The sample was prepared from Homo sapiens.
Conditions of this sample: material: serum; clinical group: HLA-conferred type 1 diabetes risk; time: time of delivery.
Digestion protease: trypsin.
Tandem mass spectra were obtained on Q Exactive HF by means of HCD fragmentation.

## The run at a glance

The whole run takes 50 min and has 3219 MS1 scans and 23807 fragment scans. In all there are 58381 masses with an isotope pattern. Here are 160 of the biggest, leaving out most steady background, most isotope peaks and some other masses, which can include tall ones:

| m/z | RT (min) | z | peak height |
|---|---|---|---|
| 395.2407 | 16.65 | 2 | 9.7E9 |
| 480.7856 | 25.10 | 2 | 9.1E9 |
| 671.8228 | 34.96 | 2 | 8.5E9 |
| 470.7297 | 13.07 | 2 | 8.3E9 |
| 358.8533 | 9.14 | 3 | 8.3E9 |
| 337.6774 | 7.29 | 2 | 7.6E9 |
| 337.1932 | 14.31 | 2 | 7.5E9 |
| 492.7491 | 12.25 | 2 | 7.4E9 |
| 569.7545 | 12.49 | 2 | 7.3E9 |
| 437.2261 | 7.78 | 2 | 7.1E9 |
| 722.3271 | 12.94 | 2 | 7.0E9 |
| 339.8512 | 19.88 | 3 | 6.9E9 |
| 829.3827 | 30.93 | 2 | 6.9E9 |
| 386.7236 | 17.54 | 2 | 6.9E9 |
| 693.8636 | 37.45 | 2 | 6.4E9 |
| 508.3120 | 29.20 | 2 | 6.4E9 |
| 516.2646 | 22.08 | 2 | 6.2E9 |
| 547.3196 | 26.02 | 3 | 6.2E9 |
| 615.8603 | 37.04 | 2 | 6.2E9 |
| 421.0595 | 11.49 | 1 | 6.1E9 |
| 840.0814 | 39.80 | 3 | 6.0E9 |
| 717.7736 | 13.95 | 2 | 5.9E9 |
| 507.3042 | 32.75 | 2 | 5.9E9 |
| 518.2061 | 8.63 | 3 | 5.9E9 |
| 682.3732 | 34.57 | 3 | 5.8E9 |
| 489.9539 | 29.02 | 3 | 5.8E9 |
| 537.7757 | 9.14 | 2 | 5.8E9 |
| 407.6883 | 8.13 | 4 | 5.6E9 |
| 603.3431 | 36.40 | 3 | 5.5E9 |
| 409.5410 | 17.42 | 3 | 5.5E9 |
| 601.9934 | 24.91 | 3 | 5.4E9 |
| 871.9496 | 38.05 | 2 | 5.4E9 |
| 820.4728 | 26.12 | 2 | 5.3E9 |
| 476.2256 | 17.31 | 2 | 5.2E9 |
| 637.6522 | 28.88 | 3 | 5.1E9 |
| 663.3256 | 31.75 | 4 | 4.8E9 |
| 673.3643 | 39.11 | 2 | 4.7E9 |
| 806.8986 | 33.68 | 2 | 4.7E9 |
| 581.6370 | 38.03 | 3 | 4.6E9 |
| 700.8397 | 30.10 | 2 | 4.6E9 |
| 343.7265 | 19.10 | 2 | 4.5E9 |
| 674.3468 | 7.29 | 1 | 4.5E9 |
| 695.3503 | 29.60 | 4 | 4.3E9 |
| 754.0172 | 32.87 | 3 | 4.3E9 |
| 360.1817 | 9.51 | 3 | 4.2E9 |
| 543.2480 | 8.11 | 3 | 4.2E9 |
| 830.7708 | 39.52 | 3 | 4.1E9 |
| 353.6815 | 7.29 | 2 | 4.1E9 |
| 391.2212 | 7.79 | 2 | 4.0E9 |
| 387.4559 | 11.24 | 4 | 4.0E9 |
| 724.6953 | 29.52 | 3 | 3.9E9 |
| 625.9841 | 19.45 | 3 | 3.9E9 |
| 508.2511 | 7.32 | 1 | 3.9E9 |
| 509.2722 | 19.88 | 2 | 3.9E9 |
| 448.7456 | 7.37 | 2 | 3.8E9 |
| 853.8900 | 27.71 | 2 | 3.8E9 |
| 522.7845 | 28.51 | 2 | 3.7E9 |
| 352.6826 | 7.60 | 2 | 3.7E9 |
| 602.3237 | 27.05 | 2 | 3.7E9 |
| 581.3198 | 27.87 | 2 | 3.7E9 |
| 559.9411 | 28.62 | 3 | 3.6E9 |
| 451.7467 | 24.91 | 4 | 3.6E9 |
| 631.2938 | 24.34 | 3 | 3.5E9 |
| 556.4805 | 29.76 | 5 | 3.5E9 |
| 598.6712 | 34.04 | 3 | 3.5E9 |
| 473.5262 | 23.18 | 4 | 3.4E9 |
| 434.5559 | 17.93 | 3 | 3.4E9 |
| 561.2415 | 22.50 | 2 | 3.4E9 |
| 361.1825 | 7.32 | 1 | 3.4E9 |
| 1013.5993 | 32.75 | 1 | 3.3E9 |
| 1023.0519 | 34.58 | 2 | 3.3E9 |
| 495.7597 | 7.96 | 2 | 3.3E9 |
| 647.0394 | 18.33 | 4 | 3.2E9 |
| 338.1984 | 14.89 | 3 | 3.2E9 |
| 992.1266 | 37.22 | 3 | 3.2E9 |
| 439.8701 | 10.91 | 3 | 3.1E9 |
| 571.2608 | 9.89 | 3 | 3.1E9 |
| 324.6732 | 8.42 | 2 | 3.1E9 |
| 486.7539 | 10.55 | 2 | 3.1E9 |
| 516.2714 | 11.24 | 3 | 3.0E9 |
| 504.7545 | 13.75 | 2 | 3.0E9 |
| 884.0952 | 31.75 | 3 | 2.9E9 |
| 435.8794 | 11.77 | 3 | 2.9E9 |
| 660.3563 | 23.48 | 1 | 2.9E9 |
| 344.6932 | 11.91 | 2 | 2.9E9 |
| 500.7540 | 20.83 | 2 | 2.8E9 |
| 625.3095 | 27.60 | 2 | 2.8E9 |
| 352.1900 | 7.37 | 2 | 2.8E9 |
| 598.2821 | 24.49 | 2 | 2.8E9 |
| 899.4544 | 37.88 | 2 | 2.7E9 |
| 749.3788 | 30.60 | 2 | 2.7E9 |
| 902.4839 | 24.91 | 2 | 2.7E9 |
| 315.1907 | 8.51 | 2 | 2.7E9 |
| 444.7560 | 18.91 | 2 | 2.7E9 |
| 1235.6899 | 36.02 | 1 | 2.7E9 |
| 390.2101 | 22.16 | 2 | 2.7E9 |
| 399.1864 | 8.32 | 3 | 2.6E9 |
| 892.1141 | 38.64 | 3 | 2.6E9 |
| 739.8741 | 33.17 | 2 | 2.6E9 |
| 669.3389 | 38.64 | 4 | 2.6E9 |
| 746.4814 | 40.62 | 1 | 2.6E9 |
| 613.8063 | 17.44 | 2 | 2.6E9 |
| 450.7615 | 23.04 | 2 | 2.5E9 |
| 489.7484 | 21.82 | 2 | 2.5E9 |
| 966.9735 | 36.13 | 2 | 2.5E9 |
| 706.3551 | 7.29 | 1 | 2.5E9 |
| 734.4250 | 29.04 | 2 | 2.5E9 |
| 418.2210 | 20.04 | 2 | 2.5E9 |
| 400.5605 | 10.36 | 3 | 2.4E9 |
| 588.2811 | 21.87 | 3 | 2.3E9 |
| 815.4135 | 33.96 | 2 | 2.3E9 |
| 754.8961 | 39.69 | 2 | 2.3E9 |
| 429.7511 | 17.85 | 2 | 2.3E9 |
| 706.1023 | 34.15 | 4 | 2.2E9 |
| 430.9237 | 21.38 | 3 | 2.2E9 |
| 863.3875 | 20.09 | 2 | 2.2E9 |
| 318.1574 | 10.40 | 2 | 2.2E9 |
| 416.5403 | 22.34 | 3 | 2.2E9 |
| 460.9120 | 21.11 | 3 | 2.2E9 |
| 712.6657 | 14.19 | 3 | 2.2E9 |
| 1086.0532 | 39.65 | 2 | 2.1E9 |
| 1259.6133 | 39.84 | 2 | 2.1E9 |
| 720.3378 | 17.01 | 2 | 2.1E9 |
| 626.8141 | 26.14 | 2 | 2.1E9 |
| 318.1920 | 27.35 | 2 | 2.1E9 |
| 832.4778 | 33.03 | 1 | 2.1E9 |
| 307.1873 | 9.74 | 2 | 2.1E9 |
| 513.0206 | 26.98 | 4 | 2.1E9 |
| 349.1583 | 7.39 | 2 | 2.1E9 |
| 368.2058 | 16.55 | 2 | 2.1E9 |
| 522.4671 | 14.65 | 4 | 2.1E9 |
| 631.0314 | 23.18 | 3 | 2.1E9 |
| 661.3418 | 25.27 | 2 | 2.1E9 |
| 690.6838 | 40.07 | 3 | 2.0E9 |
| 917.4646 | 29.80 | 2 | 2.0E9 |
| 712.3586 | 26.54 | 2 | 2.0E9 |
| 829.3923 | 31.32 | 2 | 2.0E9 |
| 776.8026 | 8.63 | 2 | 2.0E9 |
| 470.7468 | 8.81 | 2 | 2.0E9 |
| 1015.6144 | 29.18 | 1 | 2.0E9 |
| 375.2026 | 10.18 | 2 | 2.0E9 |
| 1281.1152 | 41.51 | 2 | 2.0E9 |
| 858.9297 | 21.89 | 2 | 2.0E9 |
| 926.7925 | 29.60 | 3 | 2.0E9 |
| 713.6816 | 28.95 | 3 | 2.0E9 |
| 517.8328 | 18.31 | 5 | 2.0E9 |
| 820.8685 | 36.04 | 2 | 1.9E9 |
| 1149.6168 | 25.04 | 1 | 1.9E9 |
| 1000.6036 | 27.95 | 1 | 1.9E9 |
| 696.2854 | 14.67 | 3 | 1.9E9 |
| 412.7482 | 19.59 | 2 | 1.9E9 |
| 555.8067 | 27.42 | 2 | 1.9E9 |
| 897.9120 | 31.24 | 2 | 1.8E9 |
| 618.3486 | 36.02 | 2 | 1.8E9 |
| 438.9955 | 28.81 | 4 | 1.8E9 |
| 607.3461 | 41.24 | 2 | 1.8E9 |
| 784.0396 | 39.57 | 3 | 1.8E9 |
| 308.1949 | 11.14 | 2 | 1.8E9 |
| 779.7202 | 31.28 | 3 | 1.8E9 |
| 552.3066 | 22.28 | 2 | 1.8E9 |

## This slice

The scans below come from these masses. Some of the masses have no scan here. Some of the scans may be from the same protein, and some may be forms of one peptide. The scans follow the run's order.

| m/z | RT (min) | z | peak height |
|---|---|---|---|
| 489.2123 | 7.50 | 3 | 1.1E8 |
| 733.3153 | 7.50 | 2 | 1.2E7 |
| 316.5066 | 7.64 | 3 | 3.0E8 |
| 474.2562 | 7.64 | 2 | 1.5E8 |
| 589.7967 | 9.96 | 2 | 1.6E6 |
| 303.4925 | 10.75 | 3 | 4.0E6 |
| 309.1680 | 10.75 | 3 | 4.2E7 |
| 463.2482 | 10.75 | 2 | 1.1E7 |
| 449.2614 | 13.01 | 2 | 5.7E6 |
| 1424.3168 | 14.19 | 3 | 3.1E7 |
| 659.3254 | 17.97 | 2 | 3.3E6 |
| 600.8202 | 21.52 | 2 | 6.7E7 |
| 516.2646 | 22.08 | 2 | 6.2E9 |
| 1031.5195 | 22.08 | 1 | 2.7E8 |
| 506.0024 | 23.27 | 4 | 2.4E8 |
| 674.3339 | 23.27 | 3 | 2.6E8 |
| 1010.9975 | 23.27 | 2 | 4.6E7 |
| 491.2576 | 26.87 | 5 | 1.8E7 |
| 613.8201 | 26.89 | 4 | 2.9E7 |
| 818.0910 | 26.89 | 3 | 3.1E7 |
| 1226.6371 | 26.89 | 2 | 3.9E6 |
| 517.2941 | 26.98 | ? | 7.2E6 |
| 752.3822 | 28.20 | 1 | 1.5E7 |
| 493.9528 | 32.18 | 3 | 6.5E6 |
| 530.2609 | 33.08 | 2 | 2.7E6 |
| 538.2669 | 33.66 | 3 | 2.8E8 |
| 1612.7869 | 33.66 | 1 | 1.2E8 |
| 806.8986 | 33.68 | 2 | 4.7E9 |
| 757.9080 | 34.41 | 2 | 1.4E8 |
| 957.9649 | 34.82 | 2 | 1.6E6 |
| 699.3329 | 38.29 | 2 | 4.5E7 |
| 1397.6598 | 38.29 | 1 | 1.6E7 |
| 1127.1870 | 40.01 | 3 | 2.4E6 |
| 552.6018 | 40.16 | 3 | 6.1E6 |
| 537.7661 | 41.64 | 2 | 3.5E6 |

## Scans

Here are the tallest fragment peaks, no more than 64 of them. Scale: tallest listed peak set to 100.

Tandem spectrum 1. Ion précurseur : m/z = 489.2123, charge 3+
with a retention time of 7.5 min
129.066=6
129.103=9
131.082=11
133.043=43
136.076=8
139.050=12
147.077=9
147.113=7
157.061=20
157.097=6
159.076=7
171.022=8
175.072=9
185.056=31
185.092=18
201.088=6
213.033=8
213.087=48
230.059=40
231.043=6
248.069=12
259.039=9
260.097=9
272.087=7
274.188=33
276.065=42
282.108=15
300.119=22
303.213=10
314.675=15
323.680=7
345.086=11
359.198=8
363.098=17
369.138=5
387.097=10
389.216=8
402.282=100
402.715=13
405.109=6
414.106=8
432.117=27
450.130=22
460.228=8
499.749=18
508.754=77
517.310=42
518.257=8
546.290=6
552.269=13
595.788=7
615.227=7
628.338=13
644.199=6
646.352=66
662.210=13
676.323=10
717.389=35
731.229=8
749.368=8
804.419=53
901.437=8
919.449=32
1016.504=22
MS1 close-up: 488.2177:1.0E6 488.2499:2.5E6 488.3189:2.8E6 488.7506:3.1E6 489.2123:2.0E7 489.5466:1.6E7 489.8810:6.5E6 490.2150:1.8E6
Rank 1: C(cam)DSSPDSAEDVRK (high)
From: Alpha-2-HS-glycoprotein (AHSG, P02765)
Interpreted peaks: 129.103: y1-H2O; 131.082: int. SA-CO; 133.043: a1; 147.077: int. SS-CO; 147.113: y1; 157.061: int. SS-H2O; 157.097: int. SP-CO; 159.076: int. SA; 175.072: int. SS; 185.092: int. SP; 201.088: int. AE; 213.087: int. PD; 248.069: a2; 276.065: b2; 282.108: int. SPD-H2O; 300.119: int. SPD; 303.213: y2; 314.675: y5-H2O++; 323.680: y5++; 345.086: b3-H2O; 359.198: y6++; 363.098: b3; 402.282: y3; 402.715: y7++; 432.117: b4-H2O; 450.130: b4; 460.228: y8++; 499.749: y9-H2O++; 508.754: y9++; 517.310: y4; 552.269: y10++; 595.788: y11++; 615.227: int. PDSAED; 628.338: y5-H2O; 644.199: b6-H2O; 646.352: y5; 662.210: b6; 717.389: y6; 731.229: b7-H2O; 804.419: y7; 901.437: y8-H2O; 919.449: y8; 1016.504: y9

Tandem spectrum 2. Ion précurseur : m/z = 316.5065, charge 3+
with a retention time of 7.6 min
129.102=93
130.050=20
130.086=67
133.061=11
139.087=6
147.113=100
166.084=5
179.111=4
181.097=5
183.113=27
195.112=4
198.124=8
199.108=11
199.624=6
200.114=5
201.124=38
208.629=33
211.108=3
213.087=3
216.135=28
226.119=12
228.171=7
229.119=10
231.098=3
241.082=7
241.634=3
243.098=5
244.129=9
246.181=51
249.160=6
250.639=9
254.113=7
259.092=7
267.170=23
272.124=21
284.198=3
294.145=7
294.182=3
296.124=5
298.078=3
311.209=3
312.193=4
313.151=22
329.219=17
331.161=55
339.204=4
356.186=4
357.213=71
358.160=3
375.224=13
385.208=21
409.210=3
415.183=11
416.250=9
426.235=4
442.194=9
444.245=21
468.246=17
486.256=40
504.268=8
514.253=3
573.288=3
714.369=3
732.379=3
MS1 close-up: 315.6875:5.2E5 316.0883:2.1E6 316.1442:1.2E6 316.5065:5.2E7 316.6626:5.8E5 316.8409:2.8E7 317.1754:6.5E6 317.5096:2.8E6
Rank 1: SKDLEEVK (high)
From: Apolipoprotein A-I (APOA1, P02647)
Interpreted peaks: 129.102: y1-H2O; 130.086: y1-NH3; 147.113: y1; 166.084: b3++; 179.111: y3-H2O++; 198.124: b2-H2O; 199.108: b2-NH3; 201.124: int. DL-CO; 216.135: b2; 228.171: y2-H2O; 229.119: int. DL; 231.098: int. EE-CO; 241.082: int. EE-H2O; 244.129: int. KD; 246.181: y2; 259.092: int. EE; 313.151: b3-H2O; 331.161: b3; 357.213: y3-H2O; 358.160: int. DLE; 375.224: y3; 416.250: a4; 426.235: b4-H2O; 444.245: b4; 486.256: y4-H2O; 504.268: y4; 573.288: b5; 714.369: y6-H2O; 732.379: y6

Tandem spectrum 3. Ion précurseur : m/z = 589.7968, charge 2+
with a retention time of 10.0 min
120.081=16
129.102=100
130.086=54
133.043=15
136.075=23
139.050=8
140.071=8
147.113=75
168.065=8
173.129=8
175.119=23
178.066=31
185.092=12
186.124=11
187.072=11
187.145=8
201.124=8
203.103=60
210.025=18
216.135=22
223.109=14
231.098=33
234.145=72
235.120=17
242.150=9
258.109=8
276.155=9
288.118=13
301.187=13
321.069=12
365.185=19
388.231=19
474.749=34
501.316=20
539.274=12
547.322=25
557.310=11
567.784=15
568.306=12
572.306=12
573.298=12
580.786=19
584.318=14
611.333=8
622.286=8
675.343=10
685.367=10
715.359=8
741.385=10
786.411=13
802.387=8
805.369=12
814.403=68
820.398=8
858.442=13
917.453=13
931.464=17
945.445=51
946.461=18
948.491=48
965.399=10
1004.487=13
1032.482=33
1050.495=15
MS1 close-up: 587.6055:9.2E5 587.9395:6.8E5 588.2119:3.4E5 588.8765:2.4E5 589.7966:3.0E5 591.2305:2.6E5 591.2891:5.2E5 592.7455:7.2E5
Rank 1: TEGLRQEMSK (high)
From: Apolipoprotein A-I (APOA1, P02647)
Interpreted peaks: 129.102: y1-H2O; 130.086: y1-NH3; 147.113: y1; 187.072: int. EG; 203.103: a2; 216.135: y2-H2O; 231.098: b2; 234.145: y2; 258.109: int. QE; 288.118: b3; 365.185: y3; 474.749: y8++; 539.274: y9++; 557.310: b5; 580.786: parent-H2O++; 622.286: y5; 685.367: b6; 786.411: a7; 814.403: b7; 917.453: a8; 931.464: y8-NH3; 945.445: b8; 948.491: y8; 1004.487: a9; 1032.482: b9

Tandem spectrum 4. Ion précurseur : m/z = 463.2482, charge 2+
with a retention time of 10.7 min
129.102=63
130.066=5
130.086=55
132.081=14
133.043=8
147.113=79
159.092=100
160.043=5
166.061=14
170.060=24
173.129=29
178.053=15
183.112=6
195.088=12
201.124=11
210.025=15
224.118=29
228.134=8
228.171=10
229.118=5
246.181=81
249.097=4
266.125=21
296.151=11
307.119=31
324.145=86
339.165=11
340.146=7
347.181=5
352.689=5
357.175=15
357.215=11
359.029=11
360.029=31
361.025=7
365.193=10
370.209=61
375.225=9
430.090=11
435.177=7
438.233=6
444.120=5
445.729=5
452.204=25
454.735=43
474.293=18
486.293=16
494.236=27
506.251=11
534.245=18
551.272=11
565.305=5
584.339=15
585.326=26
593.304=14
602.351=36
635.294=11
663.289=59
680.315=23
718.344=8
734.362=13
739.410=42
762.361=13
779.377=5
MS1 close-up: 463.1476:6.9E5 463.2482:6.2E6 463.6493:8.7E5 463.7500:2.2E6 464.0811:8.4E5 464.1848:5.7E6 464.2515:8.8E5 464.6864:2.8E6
Rank 1: WHQVEVK (high)
From: Sex hormone-binding globulin (SHBG, P04278)
Interpreted peaks: 129.102: y1-H2O; 130.086: y1-NH3; 147.113: y1; 159.092: W immonium; 201.124: int. VE-CO; 228.134: int. QV; 228.171: y2-H2O; 229.118: int. VE; 246.181: y2; 266.125: int. HQ; 296.151: a2; 324.145: b2; 339.165: int. QVE-H2O; 357.175: int. QVE; 357.215: y3-H2O; 365.193: int. HQV; 370.209: y6++; 375.225: y3; 435.177: b3-NH3; 452.204: b3; 454.735: parent-NH3++; 474.293: y4; 494.236: int. HQVE; 534.245: b4-NH3; 551.272: b4; 584.339: y5-H2O; 585.326: y5-NH3; 602.351: y5; 663.289: b5-NH3; 680.315: b5; 739.410: y6; 762.361: b6-NH3; 779.377: b6

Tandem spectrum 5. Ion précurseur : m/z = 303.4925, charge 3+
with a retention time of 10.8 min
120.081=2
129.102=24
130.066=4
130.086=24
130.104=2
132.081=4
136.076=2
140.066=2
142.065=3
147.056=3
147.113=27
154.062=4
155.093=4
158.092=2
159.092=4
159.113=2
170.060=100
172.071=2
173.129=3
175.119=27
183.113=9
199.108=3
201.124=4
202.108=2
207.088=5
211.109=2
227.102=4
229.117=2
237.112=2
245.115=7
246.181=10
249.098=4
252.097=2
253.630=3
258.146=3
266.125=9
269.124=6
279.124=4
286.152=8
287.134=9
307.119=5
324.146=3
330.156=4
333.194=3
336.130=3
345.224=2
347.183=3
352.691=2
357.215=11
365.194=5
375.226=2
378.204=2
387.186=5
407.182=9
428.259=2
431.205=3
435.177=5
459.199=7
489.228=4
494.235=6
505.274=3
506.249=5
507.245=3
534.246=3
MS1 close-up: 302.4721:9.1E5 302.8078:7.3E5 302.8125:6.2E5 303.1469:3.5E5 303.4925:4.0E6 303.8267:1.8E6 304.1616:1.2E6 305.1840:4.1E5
Against scan 4, the neutral mass is about 17.03 Da lighter. The peaks in common include that scan's b2, y1, y2 and y3. Moved by the same mass: scan 4's b3 to 435.177, b4 to 534.246.
Rank 1: WHQ(-nh3)VEVK (medium)
From: Sex hormone-binding globulin (SHBG, P04278), if the peptide is right
Interpreted peaks: 129.102: y1-H2O; 130.086: y1-NH3; 130.104: y1-H2O M+1; 147.113: y1; 159.092: W immonium; 246.181: y2; 324.146: b2; 352.691: y6-H2O++; 357.215: y3-H2O; 375.226: y3; 407.182: a3; 435.177: b3; 506.249: a4; 534.246: b4

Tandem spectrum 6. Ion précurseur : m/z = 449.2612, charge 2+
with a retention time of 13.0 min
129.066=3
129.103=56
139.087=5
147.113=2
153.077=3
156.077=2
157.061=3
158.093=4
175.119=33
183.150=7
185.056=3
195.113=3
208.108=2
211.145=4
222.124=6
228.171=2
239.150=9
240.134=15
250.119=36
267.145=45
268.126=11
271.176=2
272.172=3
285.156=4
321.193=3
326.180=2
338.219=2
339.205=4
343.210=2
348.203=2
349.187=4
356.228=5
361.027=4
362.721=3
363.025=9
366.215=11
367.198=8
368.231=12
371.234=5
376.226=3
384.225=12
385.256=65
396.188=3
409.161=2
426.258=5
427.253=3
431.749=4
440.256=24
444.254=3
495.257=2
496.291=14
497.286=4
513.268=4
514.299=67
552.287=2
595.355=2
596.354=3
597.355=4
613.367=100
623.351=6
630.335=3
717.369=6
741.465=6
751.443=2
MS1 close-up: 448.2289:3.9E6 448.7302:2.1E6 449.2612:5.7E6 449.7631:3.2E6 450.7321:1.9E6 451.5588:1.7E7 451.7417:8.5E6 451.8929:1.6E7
Rank 1: (fo)-QKVEPLR (fairly high)
From: Apolipoprotein A-I (APOA1, P02647)
Interpreted peaks: 129.066: a1; 157.061: b1; 158.093: y1-NH3; 175.119: y1; 183.150: int. PL-CO; 211.145: int. PL; 228.171: int. KV; 267.145: b2-H2O; 271.176: y2-NH3; 285.156: b2; 356.228: a3; 362.721: y6-NH3++; 366.215: b3-H2O; 367.198: b3-NH3; 368.231: y3-NH3; 371.234: y6++; 384.225: b3; 385.256: y3; 440.256: parent-H2O++; 495.257: b4-H2O; 496.291: y4-H2O; 513.268: b4; 514.299: y4; 595.355: y5-H2O; 613.367: y5; 741.465: y6

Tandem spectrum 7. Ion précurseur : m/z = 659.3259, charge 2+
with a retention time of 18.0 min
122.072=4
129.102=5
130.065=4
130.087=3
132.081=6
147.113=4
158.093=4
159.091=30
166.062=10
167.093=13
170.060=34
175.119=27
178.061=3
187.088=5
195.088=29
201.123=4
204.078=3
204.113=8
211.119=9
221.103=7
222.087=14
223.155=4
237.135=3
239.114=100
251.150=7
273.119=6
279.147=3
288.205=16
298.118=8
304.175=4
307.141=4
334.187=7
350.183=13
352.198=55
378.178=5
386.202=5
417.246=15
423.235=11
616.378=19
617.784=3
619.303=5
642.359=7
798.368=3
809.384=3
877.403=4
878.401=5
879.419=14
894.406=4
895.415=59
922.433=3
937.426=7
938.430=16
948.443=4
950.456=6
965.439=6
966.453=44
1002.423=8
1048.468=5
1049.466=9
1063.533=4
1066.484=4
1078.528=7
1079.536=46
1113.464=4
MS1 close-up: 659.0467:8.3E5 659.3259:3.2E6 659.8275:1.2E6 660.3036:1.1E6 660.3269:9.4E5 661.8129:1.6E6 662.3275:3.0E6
Rank 1: THLAP(ox)YSDELR (medium)
From: Apolipoprotein A-I (APOA1, P02647), if the peptide is right
Interpreted peaks: 158.093: y1-NH3; 175.119: y1; 211.119: a2; 221.103: b2-H2O; 223.155: int. HL-CO; 239.114: b2; 251.150: int. HL; 288.205: y2; 334.187: b3-H2O; 352.198: b3; 417.246: y3; 423.235: b4; 619.303: y5; 877.403: y7-H2O; 895.415: y7; 948.443: y8-H2O; 966.453: y8; 1079.536: y9

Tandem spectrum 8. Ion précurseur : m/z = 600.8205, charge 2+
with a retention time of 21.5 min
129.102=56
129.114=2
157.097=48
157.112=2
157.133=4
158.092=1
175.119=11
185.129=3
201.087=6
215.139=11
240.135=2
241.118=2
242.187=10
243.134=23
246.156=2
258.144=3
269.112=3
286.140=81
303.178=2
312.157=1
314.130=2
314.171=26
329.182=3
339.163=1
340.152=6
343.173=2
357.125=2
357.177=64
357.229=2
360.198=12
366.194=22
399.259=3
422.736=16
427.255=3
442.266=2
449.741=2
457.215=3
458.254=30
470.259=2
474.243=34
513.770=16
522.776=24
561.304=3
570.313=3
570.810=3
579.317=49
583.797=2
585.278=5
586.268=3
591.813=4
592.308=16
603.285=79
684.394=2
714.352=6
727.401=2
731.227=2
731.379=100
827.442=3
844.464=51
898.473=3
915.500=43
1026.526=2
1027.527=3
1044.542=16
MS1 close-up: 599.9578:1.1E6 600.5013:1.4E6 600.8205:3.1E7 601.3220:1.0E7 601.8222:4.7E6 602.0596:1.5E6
Rank 1: (carb)-LEALKENGGAR (fairly high)
From: Apolipoprotein A-I (APOA1, P02647)
Interpreted peaks: 129.102: a1; 129.114: R immonium; 157.097: b1; 157.133: int. AL-CO; 158.092: y1-NH3; 175.119: y1; 185.129: int. AL; 201.087: int. EA; 242.187: int. LK; 246.156: y2; 258.144: a2; 286.140: b2; 303.178: y3; 314.171: int. EAL; 329.182: a3; 339.163: b3-H2O; 343.173: y4-NH3; 357.177: b3; 360.198: y4; 366.194: y7++; 422.736: y8++; 442.266: a4; 457.215: y5-NH3; 458.254: y9++; 470.259: b4; 474.243: y5; 513.770: b10++; 522.776: y10++; 585.278: y6-H2O; 591.813: parent-H2O++; 592.308: parent-NH3++; 603.285: y6; 714.352: y7-NH3; 727.401: b6; 731.379: y7; 827.442: y8-NH3; 844.464: y8; 915.500: y9; 1026.526: b10; 1027.527: y10-NH3; 1044.542: y10

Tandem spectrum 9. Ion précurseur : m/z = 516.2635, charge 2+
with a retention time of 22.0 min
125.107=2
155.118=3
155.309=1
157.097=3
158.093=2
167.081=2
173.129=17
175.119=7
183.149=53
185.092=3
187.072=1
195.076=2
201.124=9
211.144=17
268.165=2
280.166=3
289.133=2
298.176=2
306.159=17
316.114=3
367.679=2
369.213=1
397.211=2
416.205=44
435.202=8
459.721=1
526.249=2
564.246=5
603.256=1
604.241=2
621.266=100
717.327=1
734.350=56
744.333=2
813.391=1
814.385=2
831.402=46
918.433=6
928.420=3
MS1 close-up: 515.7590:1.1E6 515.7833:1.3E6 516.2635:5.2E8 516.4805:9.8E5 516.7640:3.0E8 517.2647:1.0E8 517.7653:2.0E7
Rank 1: LSPLGEEMR (high)
From: Apolipoprotein A-I (APOA1, P02647)
Interpreted peaks: 157.097: int. SP-CO; 158.093: y1-NH3; 167.081: int. SP-H2O; 173.129: a2; 175.119: y1; 183.149: int. PL-CO; 185.092: int. SP; 187.072: int. GE; 201.124: b2; 211.144: int. PL; 268.165: int. PLG; 280.166: b3-H2O; 289.133: y2-NH3; 298.176: b3; 306.159: y2; 316.114: int. GEE; 367.679: y6++; 397.211: int. PLGE; 416.205: y7++; 435.202: y3; 459.721: y8++; 526.249: int. PLGEE; 564.246: y4; 603.256: y5-H2O; 604.241: y5-NH3; 621.266: y5; 717.327: y6-NH3; 734.350: y6; 813.391: y7-H2O; 831.402: y7; 918.433: y8

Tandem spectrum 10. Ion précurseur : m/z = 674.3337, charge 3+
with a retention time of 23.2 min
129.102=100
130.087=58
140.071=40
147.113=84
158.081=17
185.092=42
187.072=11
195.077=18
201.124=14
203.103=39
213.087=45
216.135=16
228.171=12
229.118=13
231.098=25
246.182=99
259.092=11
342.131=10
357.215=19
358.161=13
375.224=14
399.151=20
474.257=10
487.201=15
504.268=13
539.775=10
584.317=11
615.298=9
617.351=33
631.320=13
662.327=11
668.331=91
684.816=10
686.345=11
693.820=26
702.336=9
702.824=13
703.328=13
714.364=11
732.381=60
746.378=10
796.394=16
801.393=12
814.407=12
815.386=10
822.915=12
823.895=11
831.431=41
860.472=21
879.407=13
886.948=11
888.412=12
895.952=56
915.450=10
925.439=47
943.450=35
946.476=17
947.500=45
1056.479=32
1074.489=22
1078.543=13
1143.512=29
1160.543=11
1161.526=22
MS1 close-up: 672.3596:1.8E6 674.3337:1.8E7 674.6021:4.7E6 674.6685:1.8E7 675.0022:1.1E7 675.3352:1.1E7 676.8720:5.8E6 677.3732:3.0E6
Relative to scan 2, the neutral mass is about 1073.48 Da heavier. Recurring here: that scan's y1, y2, y3, y4 and y6. Shifted by that mass, divided by the ion's charge: scan 2's b3++ to 702.824 (b12++ here).
Rank 1: ETEGLRQEMSKDLEEVK (high)
From: Apolipoprotein A-I (APOA1, P02647)
Interpreted peaks: 129.102: y1-H2O; 130.087: y1-NH3; 147.113: y1; 187.072: int. EG; 201.124: int. DL-CO; 203.103: a2; 213.087: b2-H2O; 216.135: int. SK; 228.171: y2-H2O; 229.118: int. DL; 231.098: b2; 246.182: y2; 259.092: int. EE; 342.131: b3-H2O; 357.215: y3-H2O; 358.161: int. DLE; 375.224: y3; 399.151: b4-H2O; 474.257: y8++; 487.201: int. DLEE; 504.268: y4; 539.775: y9++; 617.351: y5; 631.320: y16+++; 668.331: y11++; 686.345: b6; 693.820: b12-H2O++; 702.824: b12++; 703.328: b12++ M+1; 714.364: y6-H2O; 732.381: y6; 746.378: y12++; 796.394: b7-H2O; 814.407: b7; 822.915: y14-NH3++; 823.895: b14++; 831.431: y14++; 860.472: y7; 879.407: b15-H2O++; 886.948: y15-H2O++; 888.412: b15++; 895.952: y15++; 915.450: a8; 925.439: b8-H2O; 943.450: b8; 946.476: y16++; 947.500: y8; 1056.479: b9-H2O; 1074.489: b9; 1078.543: y9; 1143.512: b10-H2O; 1161.526: b10

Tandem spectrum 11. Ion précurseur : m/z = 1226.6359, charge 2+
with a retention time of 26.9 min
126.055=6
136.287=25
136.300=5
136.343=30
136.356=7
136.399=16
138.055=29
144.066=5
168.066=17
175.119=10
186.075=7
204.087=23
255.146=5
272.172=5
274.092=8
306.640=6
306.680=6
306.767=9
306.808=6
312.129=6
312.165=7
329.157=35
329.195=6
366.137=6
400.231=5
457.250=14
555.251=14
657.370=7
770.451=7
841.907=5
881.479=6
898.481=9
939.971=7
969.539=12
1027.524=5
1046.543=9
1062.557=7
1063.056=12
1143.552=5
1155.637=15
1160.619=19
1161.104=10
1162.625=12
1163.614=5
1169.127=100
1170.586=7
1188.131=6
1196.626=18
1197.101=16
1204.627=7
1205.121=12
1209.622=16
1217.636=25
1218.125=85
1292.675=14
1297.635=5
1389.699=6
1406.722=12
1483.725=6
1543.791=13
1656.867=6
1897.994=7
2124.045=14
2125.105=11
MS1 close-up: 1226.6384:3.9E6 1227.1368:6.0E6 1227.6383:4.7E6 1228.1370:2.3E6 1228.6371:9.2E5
Rank 1: DGRPEIQLHNHWAQLTVGAGPR (high)
From: Sex hormone-binding globulin (SHBG, P04278)
Interpreted peaks: 175.119: y1; 255.146: y2-NH3; 272.172: y2; 312.129: b3-NH3; 312.165: y3-NH3; 329.157: b3; 329.195: y3; 400.231: y4; 457.250: y5; 555.251: b5; 657.370: y7; 770.451: y8; 841.907: b14++; 881.479: y9-NH3; 939.971: b16-H2O++; 969.539: y10; 1046.543: b9; 1062.557: b19++; 1063.056: b19++ M+1; 1143.552: b10-NH3; 1155.637: y11; 1160.619: y21-NH3++; 1169.127: y21++; 1217.636: parent-H2O++; 1218.125: parent-NH3++; 1292.675: y12; 1297.635: b11; 1389.699: y13-NH3; 1406.722: y13; 1483.725: b12; 1543.791: y14; 1656.867: y15; 1897.994: y17; 2124.045: b19

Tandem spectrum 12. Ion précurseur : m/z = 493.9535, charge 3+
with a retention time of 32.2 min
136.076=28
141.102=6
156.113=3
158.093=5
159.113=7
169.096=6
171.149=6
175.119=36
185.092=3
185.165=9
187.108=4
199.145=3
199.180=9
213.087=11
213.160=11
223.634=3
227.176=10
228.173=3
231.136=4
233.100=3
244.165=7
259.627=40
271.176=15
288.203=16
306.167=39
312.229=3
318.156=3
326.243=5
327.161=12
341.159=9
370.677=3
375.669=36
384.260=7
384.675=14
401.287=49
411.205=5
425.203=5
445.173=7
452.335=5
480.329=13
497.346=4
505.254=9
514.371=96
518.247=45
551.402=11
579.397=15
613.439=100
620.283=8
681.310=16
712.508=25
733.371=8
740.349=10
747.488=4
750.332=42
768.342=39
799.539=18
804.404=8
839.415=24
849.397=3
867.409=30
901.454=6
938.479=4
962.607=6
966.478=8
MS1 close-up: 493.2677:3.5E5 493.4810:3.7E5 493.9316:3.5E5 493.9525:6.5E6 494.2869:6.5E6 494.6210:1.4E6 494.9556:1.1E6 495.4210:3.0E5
Rank 1: RLPLVPALDGC(cam)LR (fairly high)
From: Sex hormone-binding globulin (SHBG, P04278)
Interpreted peaks: 158.093: y1-NH3; 175.119: y1; 271.176: y2-NH3; 288.203: y2; 452.335: a4; 480.329: b4; 505.254: y4; 551.402: a5; 579.397: b5; 620.283: y5; 733.371: y6; 747.488: b7; 804.404: y7; 901.454: y8

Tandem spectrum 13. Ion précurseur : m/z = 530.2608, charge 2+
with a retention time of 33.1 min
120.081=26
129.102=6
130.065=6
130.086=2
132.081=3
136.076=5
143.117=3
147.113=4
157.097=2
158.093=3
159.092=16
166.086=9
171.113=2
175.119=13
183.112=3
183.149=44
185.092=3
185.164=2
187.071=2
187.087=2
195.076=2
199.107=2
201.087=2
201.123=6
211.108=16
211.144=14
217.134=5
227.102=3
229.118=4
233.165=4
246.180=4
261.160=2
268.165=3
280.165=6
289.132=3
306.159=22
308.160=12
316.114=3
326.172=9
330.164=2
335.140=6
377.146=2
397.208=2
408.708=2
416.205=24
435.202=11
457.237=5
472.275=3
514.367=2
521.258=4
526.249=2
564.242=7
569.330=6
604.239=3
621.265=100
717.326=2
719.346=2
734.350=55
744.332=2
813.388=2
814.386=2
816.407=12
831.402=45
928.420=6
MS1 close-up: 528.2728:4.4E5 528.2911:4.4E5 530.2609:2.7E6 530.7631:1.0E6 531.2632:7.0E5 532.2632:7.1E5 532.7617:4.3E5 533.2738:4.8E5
Compared with scan 9, this peptide measures about 27.99 Da heavier. Recurring here: that scan's y1, y2, y3, y4, y5, y6, y7 and y7++. Moved by the same mass: scan 9's b2 to 229.118, b3 to 326.172.
Rank 1: LS(fo)PLGEEMR (medium); (fo)-LSPLGEEMR (very low)
From: Apolipoprotein A-I (APOA1, P02647)
Interpreted peaks (first sequence): 143.117: int. LG-CO; 158.093: y1-NH3; 171.113: int. LG; 175.119: y1; 183.149: int. PL-CO; 187.071: int. GE; 201.123: a2; 211.108: b2-H2O; 211.144: int. PL; 229.118: b2; 268.165: int. PLG; 289.132: y2-NH3; 306.159: y2; 308.160: b3-H2O; 316.114: int. GEE; 326.172: b3; 397.208: int. PLGE; 416.205: y7++; 435.202: y3; 521.258: parent-H2O++; 526.249: int. PLGEE; 564.242: y4; 604.239: y5-NH3; 621.265: y5; 717.326: y6-NH3; 734.350: y6; 813.388: y7-H2O; 831.402: y7; 928.420: y8-H2O

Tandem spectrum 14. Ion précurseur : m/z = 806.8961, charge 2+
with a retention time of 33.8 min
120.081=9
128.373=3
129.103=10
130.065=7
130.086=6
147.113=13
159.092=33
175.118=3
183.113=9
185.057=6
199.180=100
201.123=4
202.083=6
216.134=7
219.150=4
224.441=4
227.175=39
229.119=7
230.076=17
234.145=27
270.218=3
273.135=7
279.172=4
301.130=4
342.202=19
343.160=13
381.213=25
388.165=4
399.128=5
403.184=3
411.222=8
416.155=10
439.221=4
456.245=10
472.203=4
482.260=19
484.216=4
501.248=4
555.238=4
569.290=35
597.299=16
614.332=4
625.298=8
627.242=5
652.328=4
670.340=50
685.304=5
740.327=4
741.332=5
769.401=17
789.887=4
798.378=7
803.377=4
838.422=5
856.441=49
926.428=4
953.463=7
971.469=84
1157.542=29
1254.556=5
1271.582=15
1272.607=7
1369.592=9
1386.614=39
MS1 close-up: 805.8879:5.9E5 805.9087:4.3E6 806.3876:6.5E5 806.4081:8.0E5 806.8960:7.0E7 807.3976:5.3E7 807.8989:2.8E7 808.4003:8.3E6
Rank 1: LLDNWDSVTSTFSK (high)
From: Apolipoprotein A-I (APOA1, P02647)
Interpreted peaks: 120.081: F immonium; 129.103: y1-H2O; 130.086: y1-NH3; 147.113: y1; 159.092: W immonium; 183.113: int. VT-H2O; 199.180: a2; 201.123: int. VT; 202.083: int. DN-CO; 216.134: y2-H2O; 227.175: b2; 229.119: int. LD; 230.076: int. DN; 234.145: y2; 273.135: int. NW-CO; 301.130: int. NW; 342.202: b3; 343.160: int. LDN; 381.213: y3; 403.184: int. DSVT; 416.155: int. DNW; 439.221: b4-NH3; 456.245: b4; 482.260: y4; 569.290: y5; 625.298: b5-NH3; 652.328: y6-H2O; 670.340: y6; 685.304: y12-NH3++; 740.327: b6-NH3; 769.401: y7; 798.378: parent-NH3++; 838.422: y8-H2O; 856.441: y8; 926.428: b8-NH3; 953.463: y9-H2O; 971.469: y9; 1157.542: y10; 1254.556: y11-NH3; 1271.582: y11; 1369.592: y12-NH3; 1386.614: y12

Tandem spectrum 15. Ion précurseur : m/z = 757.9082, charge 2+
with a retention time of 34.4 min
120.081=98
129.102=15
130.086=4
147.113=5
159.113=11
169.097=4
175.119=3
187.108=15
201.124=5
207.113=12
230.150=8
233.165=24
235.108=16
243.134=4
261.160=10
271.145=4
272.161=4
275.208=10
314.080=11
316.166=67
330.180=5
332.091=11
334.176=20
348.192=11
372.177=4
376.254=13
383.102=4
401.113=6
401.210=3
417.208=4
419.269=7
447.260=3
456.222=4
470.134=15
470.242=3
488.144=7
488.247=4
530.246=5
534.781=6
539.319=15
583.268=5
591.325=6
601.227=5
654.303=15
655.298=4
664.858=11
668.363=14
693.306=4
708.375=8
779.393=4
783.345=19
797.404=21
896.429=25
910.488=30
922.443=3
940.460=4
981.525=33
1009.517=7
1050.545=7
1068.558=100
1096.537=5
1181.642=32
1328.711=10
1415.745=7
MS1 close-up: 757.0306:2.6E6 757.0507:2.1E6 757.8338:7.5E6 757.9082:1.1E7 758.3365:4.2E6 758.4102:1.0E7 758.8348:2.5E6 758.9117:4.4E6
Rank 1: VSFLSALEEYTKK (high)
From: Apolipoprotein A-I (APOA1, P02647)
Interpreted peaks: 120.081: F immonium; 129.102: y1-H2O; 130.086: y1-NH3; 147.113: y1; 159.113: a2; 169.097: b2-H2O; 187.108: b2; 201.124: int. LS; 207.113: int. SF-CO; 230.150: int. TK; 233.165: int. FL-CO; 235.108: int. SF; 243.134: int. LE; 261.160: int. FL; 272.161: int. LSA; 275.208: y2; 316.166: b3-H2O; 330.180: int. SFL-H2O; 334.176: b3; 348.192: int. SFL; 372.177: int. LEE; 376.254: y3; 447.260: b4; 534.781: y9++; 539.319: y4; 591.325: y10++; 664.858: y11++; 668.363: y5; 708.375: y12++; 779.393: y6-H2O; 797.404: y6; 910.488: y7; 981.525: y8; 1050.545: y9-H2O; 1068.558: y9; 1181.642: y10; 1328.711: y11; 1415.745: y12

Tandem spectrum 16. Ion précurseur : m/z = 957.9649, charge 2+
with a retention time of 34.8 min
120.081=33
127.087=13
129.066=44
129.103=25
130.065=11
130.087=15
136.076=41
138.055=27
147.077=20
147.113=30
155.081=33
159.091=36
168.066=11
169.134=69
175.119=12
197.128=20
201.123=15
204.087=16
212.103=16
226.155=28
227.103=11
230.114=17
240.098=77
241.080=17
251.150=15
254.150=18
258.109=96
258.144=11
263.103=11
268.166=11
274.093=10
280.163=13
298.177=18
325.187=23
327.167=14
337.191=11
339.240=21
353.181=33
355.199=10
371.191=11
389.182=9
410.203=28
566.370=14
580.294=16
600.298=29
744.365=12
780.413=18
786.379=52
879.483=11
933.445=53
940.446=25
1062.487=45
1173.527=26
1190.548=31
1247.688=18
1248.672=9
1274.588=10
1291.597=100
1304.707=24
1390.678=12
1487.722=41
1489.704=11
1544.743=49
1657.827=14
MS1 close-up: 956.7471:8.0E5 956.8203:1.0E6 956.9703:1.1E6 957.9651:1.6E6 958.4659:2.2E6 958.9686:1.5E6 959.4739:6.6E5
Rank 1: EQLGPVTQEFWD(-h2o)NLEK (medium); EQLGPVTQEFWDNLE(-h2o)K (very low)
From: Apolipoprotein A-I (APOA1, P02647)
Interpreted peaks (first sequence): 120.081: F immonium; 127.087: int. GP-CO; 129.103: y1-H2O; 130.087: y1-NH3; 147.113: y1; 155.081: int. GP; 159.091: W immonium; 169.134: int. PV-CO; 197.128: int. PV; 201.123: int. VT; 230.114: a2; 240.098: b2-H2O; 241.080: b2-NH3; 254.150: int. GPV; 258.109: b2; 258.144: y2-H2O; 268.166: int. LGP; 280.163: int. PVT-H2O; 298.177: int. PVT; 353.181: b3-H2O; 355.199: int. GPVT; 371.191: b3; 410.203: b4-H2O; 600.298: y5; 744.365: y12++; 786.379: y6; 933.445: y7; 1062.487: y8; 1173.527: y9-NH3; 1190.548: y9; 1274.588: y10-NH3; 1291.597: y10; 1390.678: y11; 1487.722: y12; 1544.743: y13; 1657.827: y14

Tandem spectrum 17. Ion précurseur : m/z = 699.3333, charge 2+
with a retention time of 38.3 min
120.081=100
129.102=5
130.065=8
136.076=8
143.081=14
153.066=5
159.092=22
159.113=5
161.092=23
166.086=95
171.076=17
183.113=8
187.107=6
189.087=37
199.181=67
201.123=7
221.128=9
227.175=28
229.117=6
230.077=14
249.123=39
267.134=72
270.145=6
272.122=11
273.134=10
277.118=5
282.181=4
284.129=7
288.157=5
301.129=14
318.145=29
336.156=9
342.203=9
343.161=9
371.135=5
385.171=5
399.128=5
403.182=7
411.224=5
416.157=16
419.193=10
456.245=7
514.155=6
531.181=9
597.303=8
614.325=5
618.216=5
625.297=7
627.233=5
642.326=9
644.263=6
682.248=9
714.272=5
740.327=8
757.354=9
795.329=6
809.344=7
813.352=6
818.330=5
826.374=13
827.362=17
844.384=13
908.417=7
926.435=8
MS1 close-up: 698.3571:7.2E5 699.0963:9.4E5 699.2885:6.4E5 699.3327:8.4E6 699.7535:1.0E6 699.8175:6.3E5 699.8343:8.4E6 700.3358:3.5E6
Relative to scan 14, this peptide measures about 215.13 Da lighter. The peaks in common include that scan's b2, b3 and b4. Shifted by that mass: scan 14's y3 to 166.086 (y1 here), y4 to 267.134 (y2 here).
Rank 1: LLDNWDSVTSTF (high)
From: Apolipoprotein A-I (APOA1, P02647)
Interpreted peaks: 120.081: F immonium; 159.092: W immonium; 159.113: int. SV-CO; 161.092: int. TS-CO; 166.086: y1; 171.076: int. TS-H2O; 183.113: int. VT-H2O; 187.107: int. SV; 189.087: int. TS; 199.181: a2; 201.123: int. VT; 227.175: b2; 229.117: int. LD; 230.077: int. DN; 249.123: y2-H2O; 267.134: y2; 270.145: int. SVT-H2O; 273.134: int. NW-CO; 288.157: int. SVT; 301.129: int. NW; 336.156: y3-H2O; 342.203: b3; 343.161: int. LDN; 403.182: int. DSVT; 416.157: int. DNW; 456.245: b4; 531.181: int. DNWD; 625.297: b5-NH3; 642.326: b5; 740.327: b6-NH3; 757.354: b6; 826.374: b7-H2O; 827.362: b7-NH3; 844.384: b7

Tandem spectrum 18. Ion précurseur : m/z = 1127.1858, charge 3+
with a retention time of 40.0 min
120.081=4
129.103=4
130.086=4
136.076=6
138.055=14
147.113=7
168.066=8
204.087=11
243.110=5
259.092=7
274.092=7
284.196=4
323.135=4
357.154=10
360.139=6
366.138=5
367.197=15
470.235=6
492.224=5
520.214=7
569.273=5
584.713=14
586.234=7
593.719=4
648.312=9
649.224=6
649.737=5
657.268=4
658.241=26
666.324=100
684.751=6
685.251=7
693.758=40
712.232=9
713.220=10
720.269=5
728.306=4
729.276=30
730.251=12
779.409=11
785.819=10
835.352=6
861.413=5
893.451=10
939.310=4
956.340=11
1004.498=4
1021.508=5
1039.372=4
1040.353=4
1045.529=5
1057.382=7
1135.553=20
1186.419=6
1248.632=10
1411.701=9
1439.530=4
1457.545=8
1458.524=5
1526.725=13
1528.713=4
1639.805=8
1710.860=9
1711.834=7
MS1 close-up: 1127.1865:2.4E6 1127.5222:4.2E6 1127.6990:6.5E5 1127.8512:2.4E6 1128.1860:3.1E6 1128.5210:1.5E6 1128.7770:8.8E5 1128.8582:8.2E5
Rank 1: QPNC(cam)DDPETEEAALVAIDYINQNLPW(ox)GYK (fairly high)
From: Alpha-2-HS-glycoprotein (AHSG, P02765)
Interpreted peaks: 129.103: y1-H2O; 130.086: y1-NH3; 136.076: Y immonium; 147.113: y1; 243.110: int. NQ; 259.092: int. EE; 284.196: int. ALV; 323.135: b3-NH3; 357.154: int. NQN; 360.139: int. ETE; 367.197: y3; 470.235: int. INQN; 569.273: y4; 586.234: int. PETEE; 657.268: int. PETEEA; 666.324: y5; 712.232: b6-H2O; 713.220: b6-NH3; 730.251: b6; 779.409: y6; 893.451: y7; 939.310: b8-NH3; 956.340: b8; 1021.508: y8; 1039.372: b9-H2O; 1040.353: b9-NH3; 1057.382: b9; 1135.553: y9; 1186.419: b10; 1248.632: y10; 1411.701: y11; 1439.530: b13-H2O; 1457.545: b13; 1526.725: y12; 1639.805: y13; 1710.860: y14

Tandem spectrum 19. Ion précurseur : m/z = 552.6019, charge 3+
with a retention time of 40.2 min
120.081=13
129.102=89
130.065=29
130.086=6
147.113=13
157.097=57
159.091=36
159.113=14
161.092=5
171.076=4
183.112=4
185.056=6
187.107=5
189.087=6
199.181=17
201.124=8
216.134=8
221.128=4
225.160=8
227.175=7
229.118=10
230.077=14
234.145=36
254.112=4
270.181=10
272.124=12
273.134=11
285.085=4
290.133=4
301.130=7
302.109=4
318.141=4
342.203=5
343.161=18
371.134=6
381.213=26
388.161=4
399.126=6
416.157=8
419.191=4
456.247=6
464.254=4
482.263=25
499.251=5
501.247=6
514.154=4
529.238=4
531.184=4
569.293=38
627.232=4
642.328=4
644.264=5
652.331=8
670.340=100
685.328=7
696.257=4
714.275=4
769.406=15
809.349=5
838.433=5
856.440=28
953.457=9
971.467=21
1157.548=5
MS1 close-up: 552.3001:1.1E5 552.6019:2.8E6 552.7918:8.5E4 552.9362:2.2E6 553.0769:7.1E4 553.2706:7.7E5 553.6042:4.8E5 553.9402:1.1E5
Against scan 14, this peptide measures about 43.01 Da heavier. The peaks in common include scan 14's y3, y4, y5, y6, y7, y8, y9 and y10. Shifted by that mass: that scan's b2 to 270.181, b4 to 499.251.
Rank 1: (carb)-LLDNWDSVTSTFSK (fairly high)
From: Apolipoprotein A-I (APOA1, P02647)
Interpreted peaks: 120.081: F immonium; 129.102: a1; 130.086: y1-NH3; 147.113: y1; 157.097: b1; 159.091: W immonium; 159.113: int. SV-CO; 161.092: int. TS-CO; 171.076: int. TS-H2O; 183.112: int. VT-H2O; 187.107: int. SV; 189.087: int. TS; 201.124: int. VT; 216.134: y2-H2O; 229.118: int. LD; 230.077: int. DN; 234.145: y2; 270.181: b2; 272.124: int. TST-H2O; 273.134: int. NW-CO; 290.133: int. TST; 301.130: int. NW; 343.161: int. LDN; 381.213: y3; 416.157: int. DNW; 464.254: y4-H2O; 482.263: y4; 499.251: b4; 529.238: int. LDNW; 531.184: int. DNWD; 569.293: y5; 652.331: y6-H2O; 670.340: y6; 685.328: b5; 769.406: y7; 838.433: y8-H2O; 856.440: y8; 953.457: y9-H2O; 971.467: y9; 1157.548: y10

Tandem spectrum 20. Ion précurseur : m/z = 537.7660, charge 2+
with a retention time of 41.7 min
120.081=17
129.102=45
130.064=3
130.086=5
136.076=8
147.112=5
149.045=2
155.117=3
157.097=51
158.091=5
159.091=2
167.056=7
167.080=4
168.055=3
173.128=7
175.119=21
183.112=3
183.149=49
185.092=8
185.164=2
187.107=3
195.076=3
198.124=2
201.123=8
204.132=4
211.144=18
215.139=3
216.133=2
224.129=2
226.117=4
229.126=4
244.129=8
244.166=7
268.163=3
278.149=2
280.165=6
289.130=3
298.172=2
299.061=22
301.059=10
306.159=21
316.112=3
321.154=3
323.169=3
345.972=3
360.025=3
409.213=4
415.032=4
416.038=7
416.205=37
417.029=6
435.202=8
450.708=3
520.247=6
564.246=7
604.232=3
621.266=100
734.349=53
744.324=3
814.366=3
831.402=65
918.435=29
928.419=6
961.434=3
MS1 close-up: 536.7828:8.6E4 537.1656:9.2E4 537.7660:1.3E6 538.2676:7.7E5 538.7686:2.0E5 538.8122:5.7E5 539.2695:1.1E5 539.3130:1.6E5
Against scan 9, the neutral mass is about 43.00 Da heavier. Recurring here: scan 9's y2, y3, y4, y5, y6, y7, y7++ and y8. Moved by the same mass: scan 9's b2 to 244.129.
Rank 1: (carb)-LSPLGEEMR (fairly high)
From: Apolipoprotein A-I (APOA1, P02647)
Interpreted peaks: 129.102: a1; 157.097: b1; 158.091: y1-NH3; 167.080: int. SP-H2O; 175.119: y1; 183.149: int. PL-CO; 185.092: int. SP; 211.144: int. PL; 216.133: a2; 226.117: b2-H2O; 244.129: b2; 268.163: int. PLG; 289.130: y2-NH3; 306.159: y2; 316.112: int. GEE; 323.169: b3-H2O; 416.205: y7++; 435.202: y3; 564.246: y4; 621.266: y5; 734.349: y6; 831.402: y7; 918.435: y8

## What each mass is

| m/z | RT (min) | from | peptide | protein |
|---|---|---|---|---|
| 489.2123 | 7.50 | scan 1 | C(cam)DSSPDSAEDVRK | AHSG |
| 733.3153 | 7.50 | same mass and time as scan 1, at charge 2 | C(cam)DSSPDSAEDVRK | AHSG |
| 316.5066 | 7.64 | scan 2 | SKDLEEVK | APOA1 |
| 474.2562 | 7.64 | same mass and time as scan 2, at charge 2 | SKDLEEVK | APOA1 |
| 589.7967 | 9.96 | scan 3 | TEGLRQEMSK | APOA1 |
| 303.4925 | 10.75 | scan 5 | WHQ(-nh3)VEVK (uncertain) | SHBG, if the peptide is right |
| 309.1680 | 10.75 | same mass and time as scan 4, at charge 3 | WHQVEVK | SHBG |
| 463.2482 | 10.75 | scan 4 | WHQVEVK | SHBG |
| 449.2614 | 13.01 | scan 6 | (fo)-QKVEPLR | APOA1 |
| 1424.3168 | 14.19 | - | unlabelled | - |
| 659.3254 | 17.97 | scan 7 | THLAP(ox)YSDELR (uncertain) | APOA1, if the peptide is right |
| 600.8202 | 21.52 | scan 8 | (carb)-LEALKENGGAR | APOA1 |
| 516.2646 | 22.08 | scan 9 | LSPLGEEMR | APOA1 |
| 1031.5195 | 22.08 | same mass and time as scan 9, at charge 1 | LSPLGEEMR | APOA1 |
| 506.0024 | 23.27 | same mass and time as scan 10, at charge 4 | ETEGLRQEMSKDLEEVK | APOA1 |
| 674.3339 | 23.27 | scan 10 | ETEGLRQEMSKDLEEVK | APOA1 |
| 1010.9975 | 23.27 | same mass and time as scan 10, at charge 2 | ETEGLRQEMSKDLEEVK | APOA1 |
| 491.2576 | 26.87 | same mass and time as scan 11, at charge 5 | DGRPEIQLHNHWAQLTVGAGPR | SHBG |
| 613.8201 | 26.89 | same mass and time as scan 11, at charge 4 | DGRPEIQLHNHWAQLTVGAGPR | SHBG |
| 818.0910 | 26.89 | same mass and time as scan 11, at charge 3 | DGRPEIQLHNHWAQLTVGAGPR | SHBG |
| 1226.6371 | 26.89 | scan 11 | DGRPEIQLHNHWAQLTVGAGPR | SHBG |
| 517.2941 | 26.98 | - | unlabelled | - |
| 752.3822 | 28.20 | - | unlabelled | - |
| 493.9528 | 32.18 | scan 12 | RLPLVPALDGC(cam)LR | SHBG |
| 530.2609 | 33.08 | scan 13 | LS(fo)PLGEEMR (site uncertain) | APOA1 |
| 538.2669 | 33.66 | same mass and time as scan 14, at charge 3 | LLDNWDSVTSTFSK | APOA1 |
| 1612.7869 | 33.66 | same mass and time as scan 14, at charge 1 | LLDNWDSVTSTFSK | APOA1 |
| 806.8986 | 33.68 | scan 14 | LLDNWDSVTSTFSK | APOA1 |
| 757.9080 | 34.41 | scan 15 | VSFLSALEEYTKK | APOA1 |
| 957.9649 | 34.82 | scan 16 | EQLGPVTQEFWD(-h2o)NLEK (site uncertain) | APOA1 |
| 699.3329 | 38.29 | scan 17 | LLDNWDSVTSTF | APOA1 |
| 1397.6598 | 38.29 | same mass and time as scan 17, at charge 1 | LLDNWDSVTSTF | APOA1 |
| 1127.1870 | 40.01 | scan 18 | QPNC(cam)DDPETEEAALVAIDYINQNLPW(ox)GYK | AHSG |
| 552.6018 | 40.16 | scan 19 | (carb)-LLDNWDSVTSTFSK | APOA1 |
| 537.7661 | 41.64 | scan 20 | (carb)-LSPLGEEMR | APOA1 |

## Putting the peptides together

- Scans 1 and 18: 2 peptides of Alpha-2-HS-glycoprotein (AHSG, P02765). These scans cover residues 29-57 and 132-144 of its 367 residues.
- Scans 2, 3, 6, 8, 9, 10, 13, 14, 15, 16, 17, 19 and 20: 10 peptides of Apolipoprotein A-I (APOA1, P02647). These scans cover residues 70-83, 86-118, 141-147, 165-173, 202-212 and 251-263 of its 267 residues. Scan 7 may belong here too.
- Scans 4, 11 and 12: 3 peptides of Sex hormone-binding globulin (SHBG, P04278). These scans cover residues 102-123, 129-135 and 183-195 of its 402 residues. Scan 5 may belong here too.